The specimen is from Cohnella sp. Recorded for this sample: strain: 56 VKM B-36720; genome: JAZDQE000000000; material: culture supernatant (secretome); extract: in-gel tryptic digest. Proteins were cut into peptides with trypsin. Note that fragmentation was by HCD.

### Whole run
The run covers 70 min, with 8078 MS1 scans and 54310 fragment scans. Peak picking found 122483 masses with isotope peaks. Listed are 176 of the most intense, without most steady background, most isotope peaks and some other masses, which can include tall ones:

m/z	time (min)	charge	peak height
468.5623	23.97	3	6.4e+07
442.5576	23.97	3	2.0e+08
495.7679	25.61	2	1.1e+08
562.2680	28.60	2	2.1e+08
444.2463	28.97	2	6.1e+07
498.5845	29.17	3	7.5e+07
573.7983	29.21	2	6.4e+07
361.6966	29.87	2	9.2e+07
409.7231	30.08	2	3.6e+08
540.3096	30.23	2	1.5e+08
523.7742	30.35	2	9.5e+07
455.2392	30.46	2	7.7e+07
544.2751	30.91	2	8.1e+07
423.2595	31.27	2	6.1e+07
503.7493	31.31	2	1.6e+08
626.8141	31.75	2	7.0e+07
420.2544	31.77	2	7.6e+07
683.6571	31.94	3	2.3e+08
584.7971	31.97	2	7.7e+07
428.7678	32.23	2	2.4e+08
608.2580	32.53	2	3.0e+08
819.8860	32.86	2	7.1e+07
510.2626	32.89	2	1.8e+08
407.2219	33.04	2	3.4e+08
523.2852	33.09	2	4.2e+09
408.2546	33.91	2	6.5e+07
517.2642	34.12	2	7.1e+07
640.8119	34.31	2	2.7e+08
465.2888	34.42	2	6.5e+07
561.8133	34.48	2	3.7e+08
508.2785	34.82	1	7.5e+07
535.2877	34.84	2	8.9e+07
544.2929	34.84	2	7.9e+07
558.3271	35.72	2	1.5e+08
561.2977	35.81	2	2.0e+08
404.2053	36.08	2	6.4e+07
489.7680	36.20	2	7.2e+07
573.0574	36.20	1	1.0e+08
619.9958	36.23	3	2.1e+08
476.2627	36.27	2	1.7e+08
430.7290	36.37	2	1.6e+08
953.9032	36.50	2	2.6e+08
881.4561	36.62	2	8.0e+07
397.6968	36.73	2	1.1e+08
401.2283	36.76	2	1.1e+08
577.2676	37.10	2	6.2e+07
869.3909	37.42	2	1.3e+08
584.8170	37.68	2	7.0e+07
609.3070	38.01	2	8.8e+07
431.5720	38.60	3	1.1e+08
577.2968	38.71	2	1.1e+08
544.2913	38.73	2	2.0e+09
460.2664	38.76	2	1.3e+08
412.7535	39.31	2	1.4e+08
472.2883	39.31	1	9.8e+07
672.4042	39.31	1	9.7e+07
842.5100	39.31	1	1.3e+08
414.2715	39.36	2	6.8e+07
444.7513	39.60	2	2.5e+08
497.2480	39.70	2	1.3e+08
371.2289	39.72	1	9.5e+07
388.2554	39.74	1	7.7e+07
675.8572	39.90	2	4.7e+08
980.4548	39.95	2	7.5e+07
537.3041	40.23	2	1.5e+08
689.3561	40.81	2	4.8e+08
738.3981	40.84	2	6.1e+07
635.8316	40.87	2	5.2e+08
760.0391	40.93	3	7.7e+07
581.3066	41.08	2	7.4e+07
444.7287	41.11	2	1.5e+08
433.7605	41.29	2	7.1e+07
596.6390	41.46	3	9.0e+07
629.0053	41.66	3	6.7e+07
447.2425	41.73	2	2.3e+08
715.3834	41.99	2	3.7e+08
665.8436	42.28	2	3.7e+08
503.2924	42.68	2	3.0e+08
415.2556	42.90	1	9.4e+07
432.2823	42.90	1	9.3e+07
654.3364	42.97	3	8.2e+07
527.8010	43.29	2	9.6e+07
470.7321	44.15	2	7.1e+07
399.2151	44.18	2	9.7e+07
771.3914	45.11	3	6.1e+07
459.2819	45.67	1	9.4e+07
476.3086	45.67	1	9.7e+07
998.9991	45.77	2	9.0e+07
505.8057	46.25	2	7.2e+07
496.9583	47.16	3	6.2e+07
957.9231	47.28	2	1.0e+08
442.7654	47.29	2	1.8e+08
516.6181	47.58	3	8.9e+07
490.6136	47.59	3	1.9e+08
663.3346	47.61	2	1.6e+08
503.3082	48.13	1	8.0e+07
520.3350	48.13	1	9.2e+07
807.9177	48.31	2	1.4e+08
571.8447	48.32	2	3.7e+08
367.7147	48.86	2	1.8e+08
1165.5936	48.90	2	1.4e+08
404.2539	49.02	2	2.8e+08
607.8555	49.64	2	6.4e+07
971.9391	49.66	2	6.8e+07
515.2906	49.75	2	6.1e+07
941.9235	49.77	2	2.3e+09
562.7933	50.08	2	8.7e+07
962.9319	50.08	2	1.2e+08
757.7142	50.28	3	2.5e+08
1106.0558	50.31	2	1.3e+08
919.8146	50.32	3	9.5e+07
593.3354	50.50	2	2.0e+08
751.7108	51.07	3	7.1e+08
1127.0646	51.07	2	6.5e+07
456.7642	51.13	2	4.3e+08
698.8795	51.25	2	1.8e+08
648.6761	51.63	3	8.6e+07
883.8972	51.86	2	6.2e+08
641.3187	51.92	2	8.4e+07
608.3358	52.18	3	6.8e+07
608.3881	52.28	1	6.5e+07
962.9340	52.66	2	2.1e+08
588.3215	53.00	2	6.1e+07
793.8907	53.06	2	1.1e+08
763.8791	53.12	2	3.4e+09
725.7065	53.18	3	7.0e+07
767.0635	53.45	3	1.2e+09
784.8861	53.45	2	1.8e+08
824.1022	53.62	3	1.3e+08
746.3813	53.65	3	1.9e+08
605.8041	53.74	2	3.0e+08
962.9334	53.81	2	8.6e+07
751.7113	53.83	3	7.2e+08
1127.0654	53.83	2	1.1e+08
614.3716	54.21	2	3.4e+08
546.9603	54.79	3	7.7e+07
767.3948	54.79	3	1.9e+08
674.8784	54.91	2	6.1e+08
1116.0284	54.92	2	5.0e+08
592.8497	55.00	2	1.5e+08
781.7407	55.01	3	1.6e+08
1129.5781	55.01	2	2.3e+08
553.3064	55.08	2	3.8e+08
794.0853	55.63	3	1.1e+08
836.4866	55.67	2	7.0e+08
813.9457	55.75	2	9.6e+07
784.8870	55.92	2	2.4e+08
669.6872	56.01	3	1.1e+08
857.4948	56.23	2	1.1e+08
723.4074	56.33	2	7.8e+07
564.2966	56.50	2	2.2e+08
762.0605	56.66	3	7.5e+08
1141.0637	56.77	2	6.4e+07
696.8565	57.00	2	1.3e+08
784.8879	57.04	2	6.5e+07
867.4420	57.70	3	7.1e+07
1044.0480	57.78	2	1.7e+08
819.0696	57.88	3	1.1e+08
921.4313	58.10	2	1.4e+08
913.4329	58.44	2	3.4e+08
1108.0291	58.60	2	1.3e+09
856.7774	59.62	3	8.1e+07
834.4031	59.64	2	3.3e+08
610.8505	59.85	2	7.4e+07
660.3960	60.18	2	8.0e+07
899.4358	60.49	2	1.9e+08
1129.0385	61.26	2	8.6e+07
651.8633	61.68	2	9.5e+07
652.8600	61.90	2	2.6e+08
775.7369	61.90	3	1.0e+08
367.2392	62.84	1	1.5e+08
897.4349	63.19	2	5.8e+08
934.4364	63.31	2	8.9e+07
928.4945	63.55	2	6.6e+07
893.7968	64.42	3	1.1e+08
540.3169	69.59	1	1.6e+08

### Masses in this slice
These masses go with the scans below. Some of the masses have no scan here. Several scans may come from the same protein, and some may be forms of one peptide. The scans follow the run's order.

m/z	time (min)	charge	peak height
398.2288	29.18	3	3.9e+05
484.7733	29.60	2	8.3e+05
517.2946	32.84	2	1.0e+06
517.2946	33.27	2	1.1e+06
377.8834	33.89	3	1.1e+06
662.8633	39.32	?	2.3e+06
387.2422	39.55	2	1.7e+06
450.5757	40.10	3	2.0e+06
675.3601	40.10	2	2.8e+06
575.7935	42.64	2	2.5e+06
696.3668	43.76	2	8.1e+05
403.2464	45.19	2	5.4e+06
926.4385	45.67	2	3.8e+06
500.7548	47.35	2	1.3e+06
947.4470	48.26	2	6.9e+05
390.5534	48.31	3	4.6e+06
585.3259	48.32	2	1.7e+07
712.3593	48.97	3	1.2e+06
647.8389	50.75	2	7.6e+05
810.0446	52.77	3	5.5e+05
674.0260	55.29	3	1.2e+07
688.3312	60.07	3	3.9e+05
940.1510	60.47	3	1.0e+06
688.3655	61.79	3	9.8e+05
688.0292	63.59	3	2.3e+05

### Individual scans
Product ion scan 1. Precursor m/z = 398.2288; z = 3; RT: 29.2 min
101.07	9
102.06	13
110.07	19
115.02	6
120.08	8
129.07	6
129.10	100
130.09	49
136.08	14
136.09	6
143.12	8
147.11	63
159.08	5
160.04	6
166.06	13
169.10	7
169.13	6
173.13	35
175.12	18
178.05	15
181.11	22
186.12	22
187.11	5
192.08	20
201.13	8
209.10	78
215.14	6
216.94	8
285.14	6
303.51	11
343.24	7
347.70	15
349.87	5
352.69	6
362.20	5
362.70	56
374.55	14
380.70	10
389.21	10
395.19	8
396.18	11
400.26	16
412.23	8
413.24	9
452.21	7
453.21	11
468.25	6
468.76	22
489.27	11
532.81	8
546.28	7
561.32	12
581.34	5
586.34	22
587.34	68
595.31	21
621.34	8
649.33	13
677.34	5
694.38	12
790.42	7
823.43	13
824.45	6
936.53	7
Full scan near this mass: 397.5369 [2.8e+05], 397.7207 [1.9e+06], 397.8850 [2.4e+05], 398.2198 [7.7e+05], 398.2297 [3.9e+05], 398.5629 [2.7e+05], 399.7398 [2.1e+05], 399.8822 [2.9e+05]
Call: AGKIEYRLDK, high
Annotation: a2+ (101.07); immonium E (102.06); b2+ (129.07); y1-H2O+ (129.10); y1-NH3+ (130.09); immonium Y (136.08); y1+ (147.11); y5++ (347.70); y9+++ (374.55); y7++ (468.76); y8++ (532.81); y9++ (561.32); y5+ (694.38); y6+ (823.43); y7+ (936.53)

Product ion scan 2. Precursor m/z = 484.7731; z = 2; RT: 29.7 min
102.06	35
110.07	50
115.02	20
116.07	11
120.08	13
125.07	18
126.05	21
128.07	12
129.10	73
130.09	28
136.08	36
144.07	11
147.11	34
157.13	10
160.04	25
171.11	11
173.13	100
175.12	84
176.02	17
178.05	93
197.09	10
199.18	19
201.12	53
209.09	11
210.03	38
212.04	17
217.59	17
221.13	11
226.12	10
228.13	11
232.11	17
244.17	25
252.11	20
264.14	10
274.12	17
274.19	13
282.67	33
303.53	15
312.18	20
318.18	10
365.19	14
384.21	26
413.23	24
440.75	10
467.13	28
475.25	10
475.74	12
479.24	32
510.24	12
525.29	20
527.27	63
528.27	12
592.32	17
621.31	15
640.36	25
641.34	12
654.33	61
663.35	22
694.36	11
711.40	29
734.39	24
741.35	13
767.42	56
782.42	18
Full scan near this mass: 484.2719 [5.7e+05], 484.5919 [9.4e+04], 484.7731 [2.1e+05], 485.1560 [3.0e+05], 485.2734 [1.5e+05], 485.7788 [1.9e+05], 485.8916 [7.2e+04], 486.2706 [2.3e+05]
Call: TVLEGGHVR selected as M+1, high
Annotation: immonium E (102.06); immonium H (110.07); a2+ (173.13); y1+ (175.12); b2+ (201.12); int GGH (252.11); y2+ (274.19); y7++ (384.21); y5+ (525.29); y6+ (654.33); b7+ (694.36); y7+ (767.42)

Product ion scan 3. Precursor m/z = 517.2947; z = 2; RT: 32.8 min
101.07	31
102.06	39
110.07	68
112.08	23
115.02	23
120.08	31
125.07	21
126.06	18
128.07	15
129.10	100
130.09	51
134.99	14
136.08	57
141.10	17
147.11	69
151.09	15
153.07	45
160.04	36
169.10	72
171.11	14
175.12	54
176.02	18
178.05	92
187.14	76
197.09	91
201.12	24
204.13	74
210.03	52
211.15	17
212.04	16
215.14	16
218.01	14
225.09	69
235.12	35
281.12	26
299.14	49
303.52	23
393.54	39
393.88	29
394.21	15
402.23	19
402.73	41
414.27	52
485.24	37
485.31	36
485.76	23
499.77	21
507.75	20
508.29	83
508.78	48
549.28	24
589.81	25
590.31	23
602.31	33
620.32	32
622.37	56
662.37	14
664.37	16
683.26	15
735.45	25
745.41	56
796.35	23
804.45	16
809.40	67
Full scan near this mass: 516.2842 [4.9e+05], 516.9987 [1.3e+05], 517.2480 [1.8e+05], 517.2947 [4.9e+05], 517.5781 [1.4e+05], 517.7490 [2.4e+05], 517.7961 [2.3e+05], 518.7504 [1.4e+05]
Call: [+42.0106]-AGQIHAPIGK, medium
Annotation: immonium Q (101.07); immonium H (110.07); y1-H2O+ (129.10); y1-NH3+ (130.09); y1+ (147.11); b2-H2O+ (153.07); y2+ (204.13); b3-H2O+ (281.12); b3+ (299.14); b4-H2O+ (394.21); y4+ (414.27); y5+ (485.31); precursor-H2O++ (508.29); precursor-NH3++ (508.78); b5+ (549.28); b6-H2O+ (602.31); b6+ (620.32); y6+ (622.37); y7+ (735.45)

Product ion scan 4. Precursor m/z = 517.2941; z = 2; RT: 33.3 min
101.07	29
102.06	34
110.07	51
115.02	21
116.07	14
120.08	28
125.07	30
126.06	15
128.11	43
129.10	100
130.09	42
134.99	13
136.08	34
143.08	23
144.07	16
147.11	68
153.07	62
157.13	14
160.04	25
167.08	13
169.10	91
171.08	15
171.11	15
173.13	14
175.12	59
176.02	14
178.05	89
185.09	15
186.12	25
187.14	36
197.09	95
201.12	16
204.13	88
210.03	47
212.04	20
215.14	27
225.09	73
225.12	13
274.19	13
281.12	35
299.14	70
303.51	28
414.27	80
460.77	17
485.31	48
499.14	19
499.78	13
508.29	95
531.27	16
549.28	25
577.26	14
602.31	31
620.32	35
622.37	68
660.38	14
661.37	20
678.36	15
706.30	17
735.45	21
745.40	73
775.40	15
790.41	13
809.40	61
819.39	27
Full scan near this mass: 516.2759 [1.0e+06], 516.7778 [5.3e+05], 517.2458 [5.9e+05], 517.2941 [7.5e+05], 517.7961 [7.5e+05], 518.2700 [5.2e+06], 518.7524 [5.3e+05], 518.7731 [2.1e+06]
Call: [+42.0106]-AGQIHAPIGK, fairly high
Annotation: immonium Q (101.07); immonium H (110.07); y1-H2O+ (129.10); y1-NH3+ (130.09); a2+ (143.08); y1+ (147.11); b2-H2O+ (153.07); b2+ (171.08); y2-H2O+ (186.12); y2+ (204.13); b3-H2O+ (281.12); b3+ (299.14); y4+ (414.27); y9++ (460.77); y5+ (485.31); precursor-H2O++ (508.29); b5-H2O+ (531.27); b5+ (549.28); b6-H2O+ (602.31); b6+ (620.32); y6+ (622.37); y7+ (735.45)

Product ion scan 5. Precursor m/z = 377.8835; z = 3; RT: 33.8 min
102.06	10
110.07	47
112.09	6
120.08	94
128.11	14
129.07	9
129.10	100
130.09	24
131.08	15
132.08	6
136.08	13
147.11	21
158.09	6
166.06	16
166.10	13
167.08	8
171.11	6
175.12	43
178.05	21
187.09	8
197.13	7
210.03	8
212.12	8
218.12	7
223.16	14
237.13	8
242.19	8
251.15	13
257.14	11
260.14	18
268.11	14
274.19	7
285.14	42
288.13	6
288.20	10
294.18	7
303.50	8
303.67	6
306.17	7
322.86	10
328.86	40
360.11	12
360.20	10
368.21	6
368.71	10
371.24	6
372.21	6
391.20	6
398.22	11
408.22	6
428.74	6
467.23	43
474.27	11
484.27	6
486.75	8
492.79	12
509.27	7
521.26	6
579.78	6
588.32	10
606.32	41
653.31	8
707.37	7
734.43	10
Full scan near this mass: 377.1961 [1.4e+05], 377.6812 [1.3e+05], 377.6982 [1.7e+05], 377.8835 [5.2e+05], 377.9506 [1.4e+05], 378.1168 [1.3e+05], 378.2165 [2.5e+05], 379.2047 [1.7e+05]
Call: FHIKPTNFK, high
Annotation: immonium H (110.07); immonium F (120.08); y1-H2O+ (129.10); y1-NH3+ (130.09); y1+ (147.11); a2+ (257.14); b2+ (285.14); y2+ (294.18); y5++ (303.67); y8+++ (328.86); precursor-NH3+++ (372.21); y3-NH3+ (391.20); b3+ (398.22); y3+ (408.22); y8-NH3++ (484.27); y8++ (492.79); y4+ (509.27); y5-H2O+ (588.32); y5+ (606.32); y6+ (734.43)

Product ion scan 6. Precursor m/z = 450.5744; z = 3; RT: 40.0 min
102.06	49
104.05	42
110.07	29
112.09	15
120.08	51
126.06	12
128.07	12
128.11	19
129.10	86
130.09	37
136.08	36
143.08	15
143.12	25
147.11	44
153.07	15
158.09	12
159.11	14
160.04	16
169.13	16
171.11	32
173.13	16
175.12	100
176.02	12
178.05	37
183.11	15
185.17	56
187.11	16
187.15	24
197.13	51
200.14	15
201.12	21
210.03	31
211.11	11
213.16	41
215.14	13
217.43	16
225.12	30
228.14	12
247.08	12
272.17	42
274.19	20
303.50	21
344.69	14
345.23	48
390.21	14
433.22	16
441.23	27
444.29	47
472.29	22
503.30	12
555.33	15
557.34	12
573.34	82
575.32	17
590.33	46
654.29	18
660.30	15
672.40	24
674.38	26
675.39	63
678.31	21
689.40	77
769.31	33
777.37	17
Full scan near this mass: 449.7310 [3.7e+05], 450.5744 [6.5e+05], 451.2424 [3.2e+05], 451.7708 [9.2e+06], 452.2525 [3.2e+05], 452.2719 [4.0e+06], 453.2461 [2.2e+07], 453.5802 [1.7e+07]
Call: AKFDESVEVAVR, high
Annotation: immonium E (102.06); immonium R-NH3 (112.09); immonium F (120.08); y1-NH3+ (158.09); y1+ (175.12); b2-NH3+ (183.11); b2+ (200.14); y2+ (274.19); y3+ (345.23); y4+ (444.29); y5-H2O+ (555.33); y5+ (573.34); b6-H2O+ (660.30); y6+ (672.40); b6+ (678.31); b7+ (777.37)

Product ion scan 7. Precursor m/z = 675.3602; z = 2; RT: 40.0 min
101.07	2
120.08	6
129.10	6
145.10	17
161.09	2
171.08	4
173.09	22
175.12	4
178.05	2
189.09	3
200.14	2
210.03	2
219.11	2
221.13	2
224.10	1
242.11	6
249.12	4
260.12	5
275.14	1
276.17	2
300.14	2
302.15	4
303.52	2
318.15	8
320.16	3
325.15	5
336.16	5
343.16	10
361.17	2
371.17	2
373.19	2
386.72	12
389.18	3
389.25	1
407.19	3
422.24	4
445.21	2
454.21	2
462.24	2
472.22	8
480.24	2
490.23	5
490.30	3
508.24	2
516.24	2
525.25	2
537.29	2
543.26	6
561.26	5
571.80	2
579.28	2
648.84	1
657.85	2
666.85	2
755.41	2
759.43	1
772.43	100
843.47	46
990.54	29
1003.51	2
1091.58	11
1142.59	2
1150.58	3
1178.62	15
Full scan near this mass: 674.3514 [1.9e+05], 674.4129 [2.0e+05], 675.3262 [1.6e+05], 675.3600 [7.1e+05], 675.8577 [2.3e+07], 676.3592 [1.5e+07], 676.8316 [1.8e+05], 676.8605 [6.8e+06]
Call: AKFDESVEVAVR, fairly high
Annotation: immonium F (120.08); y1+ (175.12); b2+ (200.14); b4-NH3+ (445.21); b4+ (462.24); precursor-NH3++ (666.85); y7+ (759.43); y9+ (1003.51); y10+ (1150.58)

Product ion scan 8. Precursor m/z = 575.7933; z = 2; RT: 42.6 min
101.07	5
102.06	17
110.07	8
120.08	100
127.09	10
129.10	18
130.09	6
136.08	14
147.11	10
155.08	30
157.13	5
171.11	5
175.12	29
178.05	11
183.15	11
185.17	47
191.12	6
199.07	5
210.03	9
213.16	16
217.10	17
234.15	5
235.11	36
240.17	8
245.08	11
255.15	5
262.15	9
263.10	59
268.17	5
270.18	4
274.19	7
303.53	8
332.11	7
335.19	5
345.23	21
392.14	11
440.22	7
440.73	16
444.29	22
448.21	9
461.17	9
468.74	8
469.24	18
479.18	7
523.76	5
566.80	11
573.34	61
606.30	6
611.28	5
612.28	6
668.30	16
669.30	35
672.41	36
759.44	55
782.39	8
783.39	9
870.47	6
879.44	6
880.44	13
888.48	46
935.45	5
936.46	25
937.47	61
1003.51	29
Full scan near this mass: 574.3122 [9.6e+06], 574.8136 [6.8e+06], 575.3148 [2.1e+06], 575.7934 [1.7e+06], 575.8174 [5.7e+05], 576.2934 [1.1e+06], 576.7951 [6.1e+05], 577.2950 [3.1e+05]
Compared with scan 6, this peptide measures about 199.13 Da lighter. Recurring here: scan 6's y1+, y2+, y3+, y4+, y5+ and y6+. Shifted by that mass: that scan's b6+ to 479.18 (b4+ here).
Call: FDESVEVAVR, high
Annotation: immonium E (102.06); immonium F (120.08); int VA (171.11); y1+ (175.12); a2+ (235.11); int DE (245.08); b2+ (263.10); int VAV (270.18); y2+ (274.19); int DES (332.11); y3+ (345.23); b3+ (392.14); y4+ (444.29); b4-H2O+ (461.17); b4+ (479.18); y5+ (573.34); y6+ (672.41); y7+ (759.44); y8-H2O+ (870.47); y8+ (888.48); y9+ (1003.51)

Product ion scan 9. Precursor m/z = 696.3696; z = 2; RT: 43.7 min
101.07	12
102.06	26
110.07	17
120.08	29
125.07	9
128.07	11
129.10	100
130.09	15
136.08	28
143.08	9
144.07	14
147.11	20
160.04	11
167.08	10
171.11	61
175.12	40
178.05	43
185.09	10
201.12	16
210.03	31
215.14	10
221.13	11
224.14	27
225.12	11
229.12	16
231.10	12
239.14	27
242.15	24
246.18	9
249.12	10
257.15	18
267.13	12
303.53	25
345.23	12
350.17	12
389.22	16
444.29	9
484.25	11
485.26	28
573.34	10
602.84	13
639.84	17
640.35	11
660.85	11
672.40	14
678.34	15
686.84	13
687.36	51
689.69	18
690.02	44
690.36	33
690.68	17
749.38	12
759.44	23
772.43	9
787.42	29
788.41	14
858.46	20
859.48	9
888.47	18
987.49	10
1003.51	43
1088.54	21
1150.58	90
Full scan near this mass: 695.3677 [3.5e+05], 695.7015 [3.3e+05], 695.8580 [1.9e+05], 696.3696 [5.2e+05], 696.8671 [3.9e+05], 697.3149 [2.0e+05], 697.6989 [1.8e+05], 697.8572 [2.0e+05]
Against scan 7, the neutral mass is about 42.02 Da heavier. The peaks in common include that scan's y1+, y7+, y9+ and y10+.
Call: [+42.0106]-AKFDESVEVAVR, fairly high
Annotation: immonium E (102.06); immonium F (120.08); y1+ (175.12); b2-H2O+ (224.14); b2-NH3+ (225.12); b2+ (242.15); y3+ (345.23); b3+ (389.22); y4+ (444.29); y5+ (573.34); y11++ (639.84); y6+ (672.40); precursor-H2O++ (687.36); y7+ (759.44); y8+ (888.47); y9+ (1003.51); y10+ (1150.58)

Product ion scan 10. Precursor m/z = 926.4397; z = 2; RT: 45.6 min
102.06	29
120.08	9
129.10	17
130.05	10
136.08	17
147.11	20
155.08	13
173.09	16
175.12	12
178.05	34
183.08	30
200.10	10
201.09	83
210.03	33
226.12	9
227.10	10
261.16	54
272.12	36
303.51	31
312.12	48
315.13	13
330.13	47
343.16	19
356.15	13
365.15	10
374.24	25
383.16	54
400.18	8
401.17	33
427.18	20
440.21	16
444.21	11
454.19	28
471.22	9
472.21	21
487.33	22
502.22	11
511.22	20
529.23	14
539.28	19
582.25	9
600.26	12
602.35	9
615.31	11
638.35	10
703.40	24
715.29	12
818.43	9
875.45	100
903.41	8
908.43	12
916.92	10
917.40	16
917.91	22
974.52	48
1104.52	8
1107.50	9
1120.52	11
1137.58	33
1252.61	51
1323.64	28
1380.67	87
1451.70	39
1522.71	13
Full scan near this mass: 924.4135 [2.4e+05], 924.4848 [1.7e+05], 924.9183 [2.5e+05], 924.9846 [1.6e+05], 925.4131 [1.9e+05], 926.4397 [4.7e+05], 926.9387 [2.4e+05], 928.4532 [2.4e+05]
Call: EAEAAGADYVGDTDLINK, high
Annotation: a1+ (102.06); y1-H2O+ (129.10); immonium Y (136.08); y1+ (147.11); a2+ (173.09); b2-H2O+ (183.08); int AAG (200.10); b2+ (201.09); y2+ (261.16); int AEA (272.12); b3-H2O+ (312.12); int AGAD (315.13); b3+ (330.13); int AEAA (343.16); y3+ (374.24); b4-H2O+ (383.16); b4+ (401.17); a5+ (444.21); b5-H2O+ (454.19); b5+ (472.21); y4+ (487.33); b6-H2O+ (511.22); b6+ (529.23); b7-H2O+ (582.25); b7+ (600.26); y5+ (602.35); y6+ (703.40); b8+ (715.29); y7+ (818.43); y8+ (875.45); y9+ (974.52); y10+ (1137.58); y11+ (1252.61); y12+ (1323.64); y13+ (1380.67); y14+ (1451.70)

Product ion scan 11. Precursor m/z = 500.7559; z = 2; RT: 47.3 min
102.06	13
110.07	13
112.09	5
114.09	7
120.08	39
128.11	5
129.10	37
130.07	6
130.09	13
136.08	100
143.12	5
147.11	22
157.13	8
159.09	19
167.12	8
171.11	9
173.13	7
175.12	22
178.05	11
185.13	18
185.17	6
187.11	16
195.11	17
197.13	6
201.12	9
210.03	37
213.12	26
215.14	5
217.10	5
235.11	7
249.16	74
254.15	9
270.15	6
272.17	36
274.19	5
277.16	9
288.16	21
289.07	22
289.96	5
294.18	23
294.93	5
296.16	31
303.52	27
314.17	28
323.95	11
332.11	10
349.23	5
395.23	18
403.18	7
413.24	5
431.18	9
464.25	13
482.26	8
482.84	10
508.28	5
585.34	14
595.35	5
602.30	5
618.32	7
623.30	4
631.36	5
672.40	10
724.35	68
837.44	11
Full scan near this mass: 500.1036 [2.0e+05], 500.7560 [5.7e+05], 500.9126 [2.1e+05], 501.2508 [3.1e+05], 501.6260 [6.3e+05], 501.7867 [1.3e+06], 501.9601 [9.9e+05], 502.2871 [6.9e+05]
Call: YITDDVFK, high
Annotation: immonium F (120.08); y1-H2O+ (129.10); y1-NH3+ (130.09); immonium Y (136.08); y1+ (147.11); a2+ (249.16); b2+ (277.16); y2+ (294.18); int TDD (332.11); int TDDV (431.18); y4+ (508.28); y5+ (623.30); y6+ (724.35); y7+ (837.44)

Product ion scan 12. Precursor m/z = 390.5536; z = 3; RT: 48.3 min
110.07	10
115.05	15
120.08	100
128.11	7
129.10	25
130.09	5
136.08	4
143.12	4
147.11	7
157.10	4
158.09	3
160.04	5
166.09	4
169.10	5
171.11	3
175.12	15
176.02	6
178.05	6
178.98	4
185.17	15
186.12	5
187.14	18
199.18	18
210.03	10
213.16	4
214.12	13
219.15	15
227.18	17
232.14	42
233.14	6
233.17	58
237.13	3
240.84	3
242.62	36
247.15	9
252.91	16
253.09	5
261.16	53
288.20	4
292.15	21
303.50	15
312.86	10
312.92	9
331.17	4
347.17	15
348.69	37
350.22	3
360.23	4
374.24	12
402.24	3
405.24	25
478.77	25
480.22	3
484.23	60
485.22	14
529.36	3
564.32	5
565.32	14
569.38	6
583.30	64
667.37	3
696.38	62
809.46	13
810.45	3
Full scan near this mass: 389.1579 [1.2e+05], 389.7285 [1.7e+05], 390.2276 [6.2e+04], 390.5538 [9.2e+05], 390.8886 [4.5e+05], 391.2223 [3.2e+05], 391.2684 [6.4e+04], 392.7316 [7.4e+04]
Call: GGVFLLVHDGR, high
Annotation: immonium H (110.07); b2+ (115.05); immonium F (120.08); int GV-CO (129.10); int GV (157.10); y1-NH3+ (158.09); y1+ (175.12); int LV-CO (185.17); a3+ (186.12); int LL-CO (199.18); int LV (213.16); b3+ (214.12); int VF-CO (219.15); int LL (227.18); y2+ (232.14); int FL-CO (233.17); int VH (237.13); y4++ (242.62); int VF (247.15); int HD (253.09); int FL (261.16); y5++ (292.15); y3+ (347.17); y6++ (348.69); int LVH (350.22); int VFL (360.23); int FLL (374.24); y7++ (405.24); y8++ (478.77); y4+ (484.23); y5+ (583.30); y6+ (696.38); y7+ (809.46)

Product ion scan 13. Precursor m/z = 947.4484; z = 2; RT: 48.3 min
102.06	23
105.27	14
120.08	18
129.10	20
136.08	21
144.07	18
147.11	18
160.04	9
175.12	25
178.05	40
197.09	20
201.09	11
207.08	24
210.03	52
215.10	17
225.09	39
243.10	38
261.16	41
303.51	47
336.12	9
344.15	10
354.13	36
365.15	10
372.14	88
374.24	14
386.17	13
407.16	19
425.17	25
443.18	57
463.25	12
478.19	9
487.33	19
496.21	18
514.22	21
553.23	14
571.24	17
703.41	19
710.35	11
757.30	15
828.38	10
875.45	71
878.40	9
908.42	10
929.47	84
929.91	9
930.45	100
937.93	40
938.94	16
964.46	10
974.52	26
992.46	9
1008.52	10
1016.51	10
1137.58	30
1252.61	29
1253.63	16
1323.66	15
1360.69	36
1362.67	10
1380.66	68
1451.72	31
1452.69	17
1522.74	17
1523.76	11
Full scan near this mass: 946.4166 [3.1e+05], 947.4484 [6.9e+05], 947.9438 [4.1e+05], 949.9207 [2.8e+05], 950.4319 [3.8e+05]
Against scan 10, this peptide measures about 42.02 Da heavier. Shared peaks include scan 10's y6+, y8+, y9+, y10+, y11+, y12+, y13+ and y14+. Shifted by that mass: scan 10's b3+ to 372.14, b4+ to 443.18, b5+ to 514.22, b6+ to 571.24, b8+ to 757.30.
Call: [+42.0106]-EAEAAGADYVGDTDLINK, low
Annotation: immonium E (102.06); y1-H2O+ (129.10); immonium Y (136.08); a1+ (144.07); y1+ (147.11); int AE (201.09); a2+ (215.10); b2-H2O+ (225.09); b2+ (243.10); y2+ (261.16); a3+ (344.15); b3-H2O+ (354.13); b3+ (372.14); y3+ (374.24); int GADY (407.16); b4-H2O+ (425.17); b4+ (443.18); y4+ (487.33); b5-H2O+ (496.21); b5+ (514.22); b6-H2O+ (553.23); b6+ (571.24); y6+ (703.41); b8+ (757.30); y8+ (875.45); y9+ (974.52); y10+ (1137.58); y11+ (1252.61); y12+ (1323.66); y13-H2O+ (1362.67); y13+ (1380.66); y14+ (1451.72); y15+ (1522.74)

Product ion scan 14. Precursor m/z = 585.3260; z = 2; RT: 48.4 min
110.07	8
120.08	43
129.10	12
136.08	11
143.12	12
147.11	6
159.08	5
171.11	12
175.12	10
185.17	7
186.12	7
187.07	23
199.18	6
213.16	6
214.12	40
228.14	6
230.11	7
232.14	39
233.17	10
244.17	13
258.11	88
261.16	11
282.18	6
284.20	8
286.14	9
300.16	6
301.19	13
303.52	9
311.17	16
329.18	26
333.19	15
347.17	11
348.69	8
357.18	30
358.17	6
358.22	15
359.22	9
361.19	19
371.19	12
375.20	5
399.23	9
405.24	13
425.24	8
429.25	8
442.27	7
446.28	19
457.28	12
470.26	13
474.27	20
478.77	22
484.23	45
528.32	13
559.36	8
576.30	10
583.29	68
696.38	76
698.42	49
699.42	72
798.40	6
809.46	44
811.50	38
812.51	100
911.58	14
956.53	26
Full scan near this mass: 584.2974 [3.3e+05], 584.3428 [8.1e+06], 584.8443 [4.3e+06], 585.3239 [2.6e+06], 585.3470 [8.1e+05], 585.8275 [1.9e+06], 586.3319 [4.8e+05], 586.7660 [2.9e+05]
The same neutral mass as scan 12, in a different charge state and at about the same time. Recurring here: scan 12's y3+, y4+, y5+, y6+, y6++, y7+, y7++ and y8++.
Call: GGVFLLVHDGR, high
Annotation: immonium H (110.07); immonium F (120.08); y1+ (175.12); a3+ (186.12); b3+ (214.12); y2+ (232.14); a4+ (333.19); y3+ (347.17); y6++ (348.69); b4+ (361.19); y7++ (405.24); a5+ (446.28); y8-NH3++ (470.26); b5+ (474.27); y8++ (478.77); y4+ (484.23); y5+ (583.29); y6+ (696.38); y7+ (809.46); y8+ (956.53)
Further peaks fit a co-eluting peptide: ADAVLLGAVGGPK (2+), giving y1+ (147.11); b2+ (187.07); y2+ (244.17); b3+ (258.11); y3+ (301.19); b4+ (357.18); y5+ (457.28); y6+ (528.32); y8+ (698.42); y9+ (811.50)

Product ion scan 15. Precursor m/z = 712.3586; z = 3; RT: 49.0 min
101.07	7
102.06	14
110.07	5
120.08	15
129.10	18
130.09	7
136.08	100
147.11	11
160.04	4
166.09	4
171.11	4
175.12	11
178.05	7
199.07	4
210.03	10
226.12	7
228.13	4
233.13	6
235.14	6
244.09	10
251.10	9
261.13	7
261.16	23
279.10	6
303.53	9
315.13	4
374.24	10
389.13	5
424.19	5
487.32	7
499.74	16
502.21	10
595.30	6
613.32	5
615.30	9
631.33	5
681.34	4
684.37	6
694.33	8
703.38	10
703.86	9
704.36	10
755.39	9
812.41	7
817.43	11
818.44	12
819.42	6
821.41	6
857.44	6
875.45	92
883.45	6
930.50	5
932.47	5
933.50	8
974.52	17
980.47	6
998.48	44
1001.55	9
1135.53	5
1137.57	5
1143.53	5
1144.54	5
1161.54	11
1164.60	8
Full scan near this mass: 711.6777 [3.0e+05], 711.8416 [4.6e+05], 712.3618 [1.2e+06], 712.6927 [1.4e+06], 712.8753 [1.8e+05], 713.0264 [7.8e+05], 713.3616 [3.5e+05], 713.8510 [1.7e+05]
Against scan 10, the neutral mass is about 283.19 Da heavier. Recurring here: that scan's y1+, y2+, y3+, y4+, y8+ and y9+. Shifted by that mass: that scan's b3+ to 613.32 (b5+ here), b5+ to 755.39 (b7+ here), b6+ to 812.41 (b8+ here), b7+ to 883.45 (b9+ here), b8+ to 998.48 (b10+ here).
Call: [+42.0106]-LKEAEAAGADYVGDTDLINK, medium
Annotation: immonium E (102.06); y1-H2O+ (129.10); y1-NH3+ (130.09); immonium Y (136.08); y1+ (147.11); int IN (228.13); int GAD (244.09); int DY-CO (251.10); y2+ (261.16); int DY (279.10); int AGAD (315.13); y3+ (374.24); int GDTD (389.13); y4+ (487.32); b10++ (499.74); b5-H2O+ (595.30); b5+ (613.32); b7+ (755.39); b8+ (812.41); y8-H2O+ (857.44); y8+ (875.45); b9+ (883.45); y9+ (974.52); b10-H2O+ (980.47); b10+ (998.48); b11-H2O+ (1143.53); b11-H2O+ isotope (1144.54); b11+ (1161.54)

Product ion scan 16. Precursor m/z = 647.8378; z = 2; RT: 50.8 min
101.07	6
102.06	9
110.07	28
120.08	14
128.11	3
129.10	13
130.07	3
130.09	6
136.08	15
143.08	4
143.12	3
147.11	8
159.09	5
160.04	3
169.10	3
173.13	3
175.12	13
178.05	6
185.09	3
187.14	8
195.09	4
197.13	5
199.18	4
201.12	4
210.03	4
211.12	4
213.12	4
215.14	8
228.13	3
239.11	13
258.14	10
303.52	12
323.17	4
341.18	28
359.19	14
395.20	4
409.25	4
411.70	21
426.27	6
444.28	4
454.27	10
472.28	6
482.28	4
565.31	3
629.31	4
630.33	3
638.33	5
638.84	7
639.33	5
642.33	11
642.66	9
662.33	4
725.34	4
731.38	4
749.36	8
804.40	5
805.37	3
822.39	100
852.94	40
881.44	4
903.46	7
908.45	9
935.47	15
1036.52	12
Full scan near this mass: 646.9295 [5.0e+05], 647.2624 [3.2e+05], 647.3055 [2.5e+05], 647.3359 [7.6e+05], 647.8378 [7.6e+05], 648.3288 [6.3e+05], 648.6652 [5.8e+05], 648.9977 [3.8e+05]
Call: SGLTLPC[+57.0215]GIYGR selected as M+1, high
Annotation: immonium Y (136.08); y1+ (175.12); int LT-CO (187.14); int LT-H2O (197.13); int LT (215.14); b3+ (258.14); b4-H2O+ (341.18); b4+ (359.19); y3+ (395.20); y7++ (411.70); a5+ (444.28); b5-H2O+ (454.27); b5+ (472.28); y5+ (565.31); precursor-H2O++ (638.33); y6+ (725.34); y7-NH3+ (805.37); y7+ (822.39); b9-H2O+ (881.44); y8+ (935.47); y9+ (1036.52)

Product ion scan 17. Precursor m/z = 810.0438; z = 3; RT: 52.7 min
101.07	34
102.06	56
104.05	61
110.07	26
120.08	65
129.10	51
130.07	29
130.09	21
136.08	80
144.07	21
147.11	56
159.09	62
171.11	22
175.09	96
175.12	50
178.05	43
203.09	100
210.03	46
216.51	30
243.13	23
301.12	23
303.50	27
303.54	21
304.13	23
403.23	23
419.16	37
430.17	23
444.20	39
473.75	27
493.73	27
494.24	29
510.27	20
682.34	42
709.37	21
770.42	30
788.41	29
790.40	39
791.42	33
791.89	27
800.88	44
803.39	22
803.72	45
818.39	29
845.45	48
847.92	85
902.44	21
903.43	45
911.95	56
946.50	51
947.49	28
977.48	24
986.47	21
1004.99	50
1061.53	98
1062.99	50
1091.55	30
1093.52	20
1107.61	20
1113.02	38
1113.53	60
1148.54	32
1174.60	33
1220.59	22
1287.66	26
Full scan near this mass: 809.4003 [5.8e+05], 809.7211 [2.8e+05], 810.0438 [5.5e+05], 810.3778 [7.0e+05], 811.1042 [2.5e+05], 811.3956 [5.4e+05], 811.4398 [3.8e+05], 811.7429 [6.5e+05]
Call: MATDWQDYELIDTGAGDKLER selected as M+1, high
Annotation: immonium Q (101.07); immonium E (102.06); immonium M (104.05); immonium Y (136.08); immonium W (159.09); a2+ (175.09); y1+ (175.12); b2+ (203.09); int EL (243.13); int GAGD (301.12); b3+ (304.13); b4+ (419.16); y9++ (473.75); y7-H2O+ (770.42); y14++ (790.40); y8+ (845.45); y15++ (847.92); y16-NH3++ (903.43); y16++ (911.95); y9+ (946.50); y17++ (1004.99); y10+ (1061.53); y19++ (1113.02); y19++ isotope (1113.53); y20++ (1148.54); y11+ (1174.60)

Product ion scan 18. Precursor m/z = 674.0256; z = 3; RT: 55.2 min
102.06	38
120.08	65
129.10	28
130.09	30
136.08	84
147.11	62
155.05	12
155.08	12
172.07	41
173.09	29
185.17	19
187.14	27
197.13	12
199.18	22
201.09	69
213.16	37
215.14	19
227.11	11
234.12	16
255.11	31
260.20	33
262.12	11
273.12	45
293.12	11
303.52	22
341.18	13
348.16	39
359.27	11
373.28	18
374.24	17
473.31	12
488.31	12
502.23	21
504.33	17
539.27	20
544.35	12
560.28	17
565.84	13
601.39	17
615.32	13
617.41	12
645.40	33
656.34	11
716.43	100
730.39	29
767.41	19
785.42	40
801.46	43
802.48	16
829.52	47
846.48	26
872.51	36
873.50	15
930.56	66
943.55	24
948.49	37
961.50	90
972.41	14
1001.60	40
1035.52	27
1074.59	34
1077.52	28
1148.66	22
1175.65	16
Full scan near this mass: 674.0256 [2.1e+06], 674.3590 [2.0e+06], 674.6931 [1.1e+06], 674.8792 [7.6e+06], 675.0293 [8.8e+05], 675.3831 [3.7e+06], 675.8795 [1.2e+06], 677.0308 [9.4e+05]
Call: LIDRDATYEAAEAIELVK, high
Annotation: immonium E (102.06); y1-H2O+ (129.10); y1-NH3+ (130.09); immonium Y (136.08); y1+ (147.11); a2+ (199.18); y3+ (359.27); y4+ (488.31); b9++ (539.27); y5+ (601.39); b7-H2O+ (767.41); b7+ (785.42); y8+ (872.51); y9+ (943.55); b8+ (948.49); b9+ (1077.52)

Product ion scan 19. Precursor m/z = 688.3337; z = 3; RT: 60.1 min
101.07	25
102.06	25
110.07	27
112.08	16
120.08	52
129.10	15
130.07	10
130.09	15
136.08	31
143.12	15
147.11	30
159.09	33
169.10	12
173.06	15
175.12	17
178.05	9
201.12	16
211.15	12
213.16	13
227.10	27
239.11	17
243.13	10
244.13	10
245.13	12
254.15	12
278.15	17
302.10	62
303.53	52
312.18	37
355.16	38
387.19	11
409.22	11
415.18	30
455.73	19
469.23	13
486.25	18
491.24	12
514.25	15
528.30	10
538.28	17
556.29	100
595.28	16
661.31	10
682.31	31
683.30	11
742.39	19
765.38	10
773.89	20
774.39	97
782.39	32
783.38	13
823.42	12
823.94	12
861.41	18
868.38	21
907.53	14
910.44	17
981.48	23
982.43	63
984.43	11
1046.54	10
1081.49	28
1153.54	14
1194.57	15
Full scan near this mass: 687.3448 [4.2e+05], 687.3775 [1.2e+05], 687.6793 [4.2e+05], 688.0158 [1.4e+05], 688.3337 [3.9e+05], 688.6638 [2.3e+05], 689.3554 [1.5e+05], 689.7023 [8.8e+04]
Call: HTGLFPEQAVNWSWMMK selected as M+1, high
Annotation: immonium Q (101.07); immonium E (102.06); immonium H (110.07); immonium F (120.08); y1-H2O+ (129.10); y1-NH3+ (130.09); y1+ (147.11); immonium W (159.09); int PE (227.10); b2+ (239.11); y2+ (278.15); int PEQ (355.16); b4+ (409.22); b8++ (455.73); b9++ (491.24); a5+ (528.30); b5-H2O+ (538.28); b5+ (556.29); y4+ (595.28); y5+ (682.31); b7+ (782.39); y6+ (868.38); b8+ (910.44); b9+ (981.48); y7+ (982.43); y8+ (1081.49); b11+ (1194.57)

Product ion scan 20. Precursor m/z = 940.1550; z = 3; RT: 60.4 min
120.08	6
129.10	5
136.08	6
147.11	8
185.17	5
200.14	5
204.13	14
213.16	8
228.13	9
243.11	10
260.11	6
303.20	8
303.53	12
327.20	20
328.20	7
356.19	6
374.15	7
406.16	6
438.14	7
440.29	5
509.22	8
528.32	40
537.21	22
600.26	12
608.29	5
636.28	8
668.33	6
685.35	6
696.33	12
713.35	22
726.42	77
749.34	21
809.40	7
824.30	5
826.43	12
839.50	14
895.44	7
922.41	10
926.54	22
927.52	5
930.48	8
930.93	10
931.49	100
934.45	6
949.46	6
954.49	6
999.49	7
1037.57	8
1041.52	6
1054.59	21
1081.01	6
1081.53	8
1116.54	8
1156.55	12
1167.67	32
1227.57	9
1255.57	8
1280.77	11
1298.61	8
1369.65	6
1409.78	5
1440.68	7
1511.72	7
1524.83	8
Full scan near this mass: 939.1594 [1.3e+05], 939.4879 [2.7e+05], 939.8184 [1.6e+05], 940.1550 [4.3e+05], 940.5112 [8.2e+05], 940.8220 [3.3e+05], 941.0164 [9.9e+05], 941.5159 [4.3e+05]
Call: VLNLFAYTGGATVAAAAAGAEVC[+57.0215]HVDAAK, fairly high
Annotation: immonium F (120.08); y1-H2O+ (129.10); immonium Y (136.08); y1+ (147.11); a2+ (185.17); y2-H2O+ (200.14); b2+ (213.16); b3+ (327.20); b4+ (440.29); y22++ (999.49); y23++ (1081.01); y24++ (1116.54); y11+ (1156.55); y12+ (1227.57); y13+ (1298.61); y14+ (1369.65); y15+ (1440.68); y16+ (1511.72)

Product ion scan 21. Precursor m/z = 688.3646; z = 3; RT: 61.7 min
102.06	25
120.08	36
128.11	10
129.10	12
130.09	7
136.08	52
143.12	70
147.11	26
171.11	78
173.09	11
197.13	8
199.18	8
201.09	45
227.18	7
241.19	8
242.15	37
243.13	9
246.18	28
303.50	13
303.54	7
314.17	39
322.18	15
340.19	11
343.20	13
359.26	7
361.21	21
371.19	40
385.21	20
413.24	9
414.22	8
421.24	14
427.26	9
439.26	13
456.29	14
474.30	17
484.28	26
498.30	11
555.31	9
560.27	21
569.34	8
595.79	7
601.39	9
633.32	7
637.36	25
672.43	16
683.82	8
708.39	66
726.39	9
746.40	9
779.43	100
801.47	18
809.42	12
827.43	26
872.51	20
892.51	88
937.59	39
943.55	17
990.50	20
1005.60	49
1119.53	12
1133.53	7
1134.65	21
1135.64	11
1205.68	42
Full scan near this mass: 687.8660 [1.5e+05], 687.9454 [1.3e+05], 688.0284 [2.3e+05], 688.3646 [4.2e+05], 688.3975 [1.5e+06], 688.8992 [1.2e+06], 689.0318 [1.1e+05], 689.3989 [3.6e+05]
Call: [+43.0058]-LIDRDATYEAAEAIELVK, very low
Annotation: immonium E (102.06); a1+ (129.10); y1-NH3+ (130.09); immonium Y (136.08); y1+ (147.11); y2+ (246.18); y3+ (359.26); b3+ (385.21); y5+ (601.39); y6+ (672.43); y7+ (801.47); y8+ (872.51); y9+ (943.55)

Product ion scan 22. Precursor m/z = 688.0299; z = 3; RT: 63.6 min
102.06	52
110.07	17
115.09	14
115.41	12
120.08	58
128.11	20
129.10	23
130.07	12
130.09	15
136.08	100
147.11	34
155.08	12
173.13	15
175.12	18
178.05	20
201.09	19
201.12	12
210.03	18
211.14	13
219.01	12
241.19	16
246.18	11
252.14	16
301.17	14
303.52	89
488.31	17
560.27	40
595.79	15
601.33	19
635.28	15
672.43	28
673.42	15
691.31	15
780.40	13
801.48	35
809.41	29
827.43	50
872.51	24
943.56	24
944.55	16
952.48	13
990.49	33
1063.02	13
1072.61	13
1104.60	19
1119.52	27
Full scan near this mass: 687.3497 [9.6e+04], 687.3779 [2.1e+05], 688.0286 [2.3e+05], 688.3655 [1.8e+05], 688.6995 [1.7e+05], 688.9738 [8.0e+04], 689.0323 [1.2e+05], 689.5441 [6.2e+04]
Against scan 18, the neutral mass is about 42.01 Da heavier. Recurring here: scan 18's y1+, y4+, y8+ and y9+. Shifted by that mass, divided by the ion's charge: scan 18's b7+ to 827.43, b8+ to 990.49, b9+ to 1119.52, b9++ to 560.27.
Call: [+42.0106]-LIDRDATYEAAEAIELVK, medium
Annotation: immonium E (102.06); a1+ (128.11); y1-H2O+ (129.10); y1-NH3+ (130.09); immonium Y (136.08); y1+ (147.11); int EA (201.09); a2+ (241.19); y2+ (246.18); y4+ (488.31); b9++ (560.27); b10++ (595.79); y6+ (672.43); y7+ (801.48); b7-H2O+ (809.41); b7+ (827.43); y8+ (872.51); y9+ (943.56); b8+ (990.49); y10+ (1072.61); b9+ (1119.52)

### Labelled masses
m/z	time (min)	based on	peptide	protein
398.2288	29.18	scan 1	AGKIEYRLDK	rplA
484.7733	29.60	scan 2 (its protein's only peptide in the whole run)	TVLEGGHVR selected as M+1	spoIIIAA (rests on one peptide)
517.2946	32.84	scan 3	[+42.0106]-AGQIHAPIGK (uncertain)	rplA, if the peptide is right
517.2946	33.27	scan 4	[+42.0106]-AGQIHAPIGK	rplA
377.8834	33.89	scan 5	FHIKPTNFK	Class I SAM-dependent methyltransferase (A0ABT6TFF1)
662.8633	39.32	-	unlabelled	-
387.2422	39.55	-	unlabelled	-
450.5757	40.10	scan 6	AKFDESVEVAVR	rplA
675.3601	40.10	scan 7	AKFDESVEVAVR	rplA
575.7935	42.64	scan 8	FDESVEVAVR	rplA
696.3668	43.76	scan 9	[+42.0106]-AKFDESVEVAVR	rplA
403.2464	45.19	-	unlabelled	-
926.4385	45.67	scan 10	EAEAAGADYVGDTDLINK	rplA
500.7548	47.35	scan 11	YITDDVFK	Class I SAM-dependent methyltransferase (A0ABT6TFF1)
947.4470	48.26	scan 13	[+42.0106]-EAEAAGADYVGDTDLINK (uncertain)	rplA, if the peptide is right
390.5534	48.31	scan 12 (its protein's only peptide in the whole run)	GGVFLLVHDGR	Tail sheath protein (A0A3D9KGM3) (rests on one peptide)
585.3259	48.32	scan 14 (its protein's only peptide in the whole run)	GGVFLLVHDGR	Tail sheath protein (A0A3D9KGM3) (rests on one peptide)
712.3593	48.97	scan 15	[+42.0106]-LKEAEAAGADYVGDTDLINK (uncertain)	rplA, if the peptide is right
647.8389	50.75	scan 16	SGLTLPC[+57.0215]GIYGR selected as M+1	Class I SAM-dependent methyltransferase (A0ABT6TFF1)
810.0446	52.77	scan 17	MATDWQDYELIDTGAGDKLER selected as M+1	Class I SAM-dependent methyltransferase (A0ABT6TFF1)
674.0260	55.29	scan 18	LIDRDATYEAAEAIELVK	rplA
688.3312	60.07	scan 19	HTGLFPEQAVNWSWMMK selected as M+1	Class I SAM-dependent methyltransferase (A0ABT6TFF1)
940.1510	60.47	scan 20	VLNLFAYTGGATVAAAAAGAEVC[+57.0215]HVDAAK	Class I SAM-dependent methyltransferase (A0ABT6TFF1)
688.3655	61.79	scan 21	[+43.0058]-LIDRDATYEAAEAIELVK (only a guess)	rplA, if the peptide is right
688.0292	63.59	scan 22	[+42.0106]-LIDRDATYEAAEAIELVK (uncertain)	rplA, if the peptide is right

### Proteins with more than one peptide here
- Scans 1, 4, 6, 7, 8, 9, 10 and 18: 6 peptides of Large ribosomal subunit protein uL1 (rplA, A0ABT6T9A1, Cohnella hashimotonis). These scans cover residues 14-31, 36-47, 86-103 and 158-177 of its 231 residues. Scans 3, 13, 15, 21 and 22 may belong here too.
- Scans 5, 11, 16, 17, 19 and 20: 6 peptides of Class I SAM-dependent methyltransferase (KB449_11400, A0ABT6TFF1, Cohnella hashimotonis). These scans cover residues 3-23, 83-108, 119-147, 169-176 and 273-284 of its 289 residues.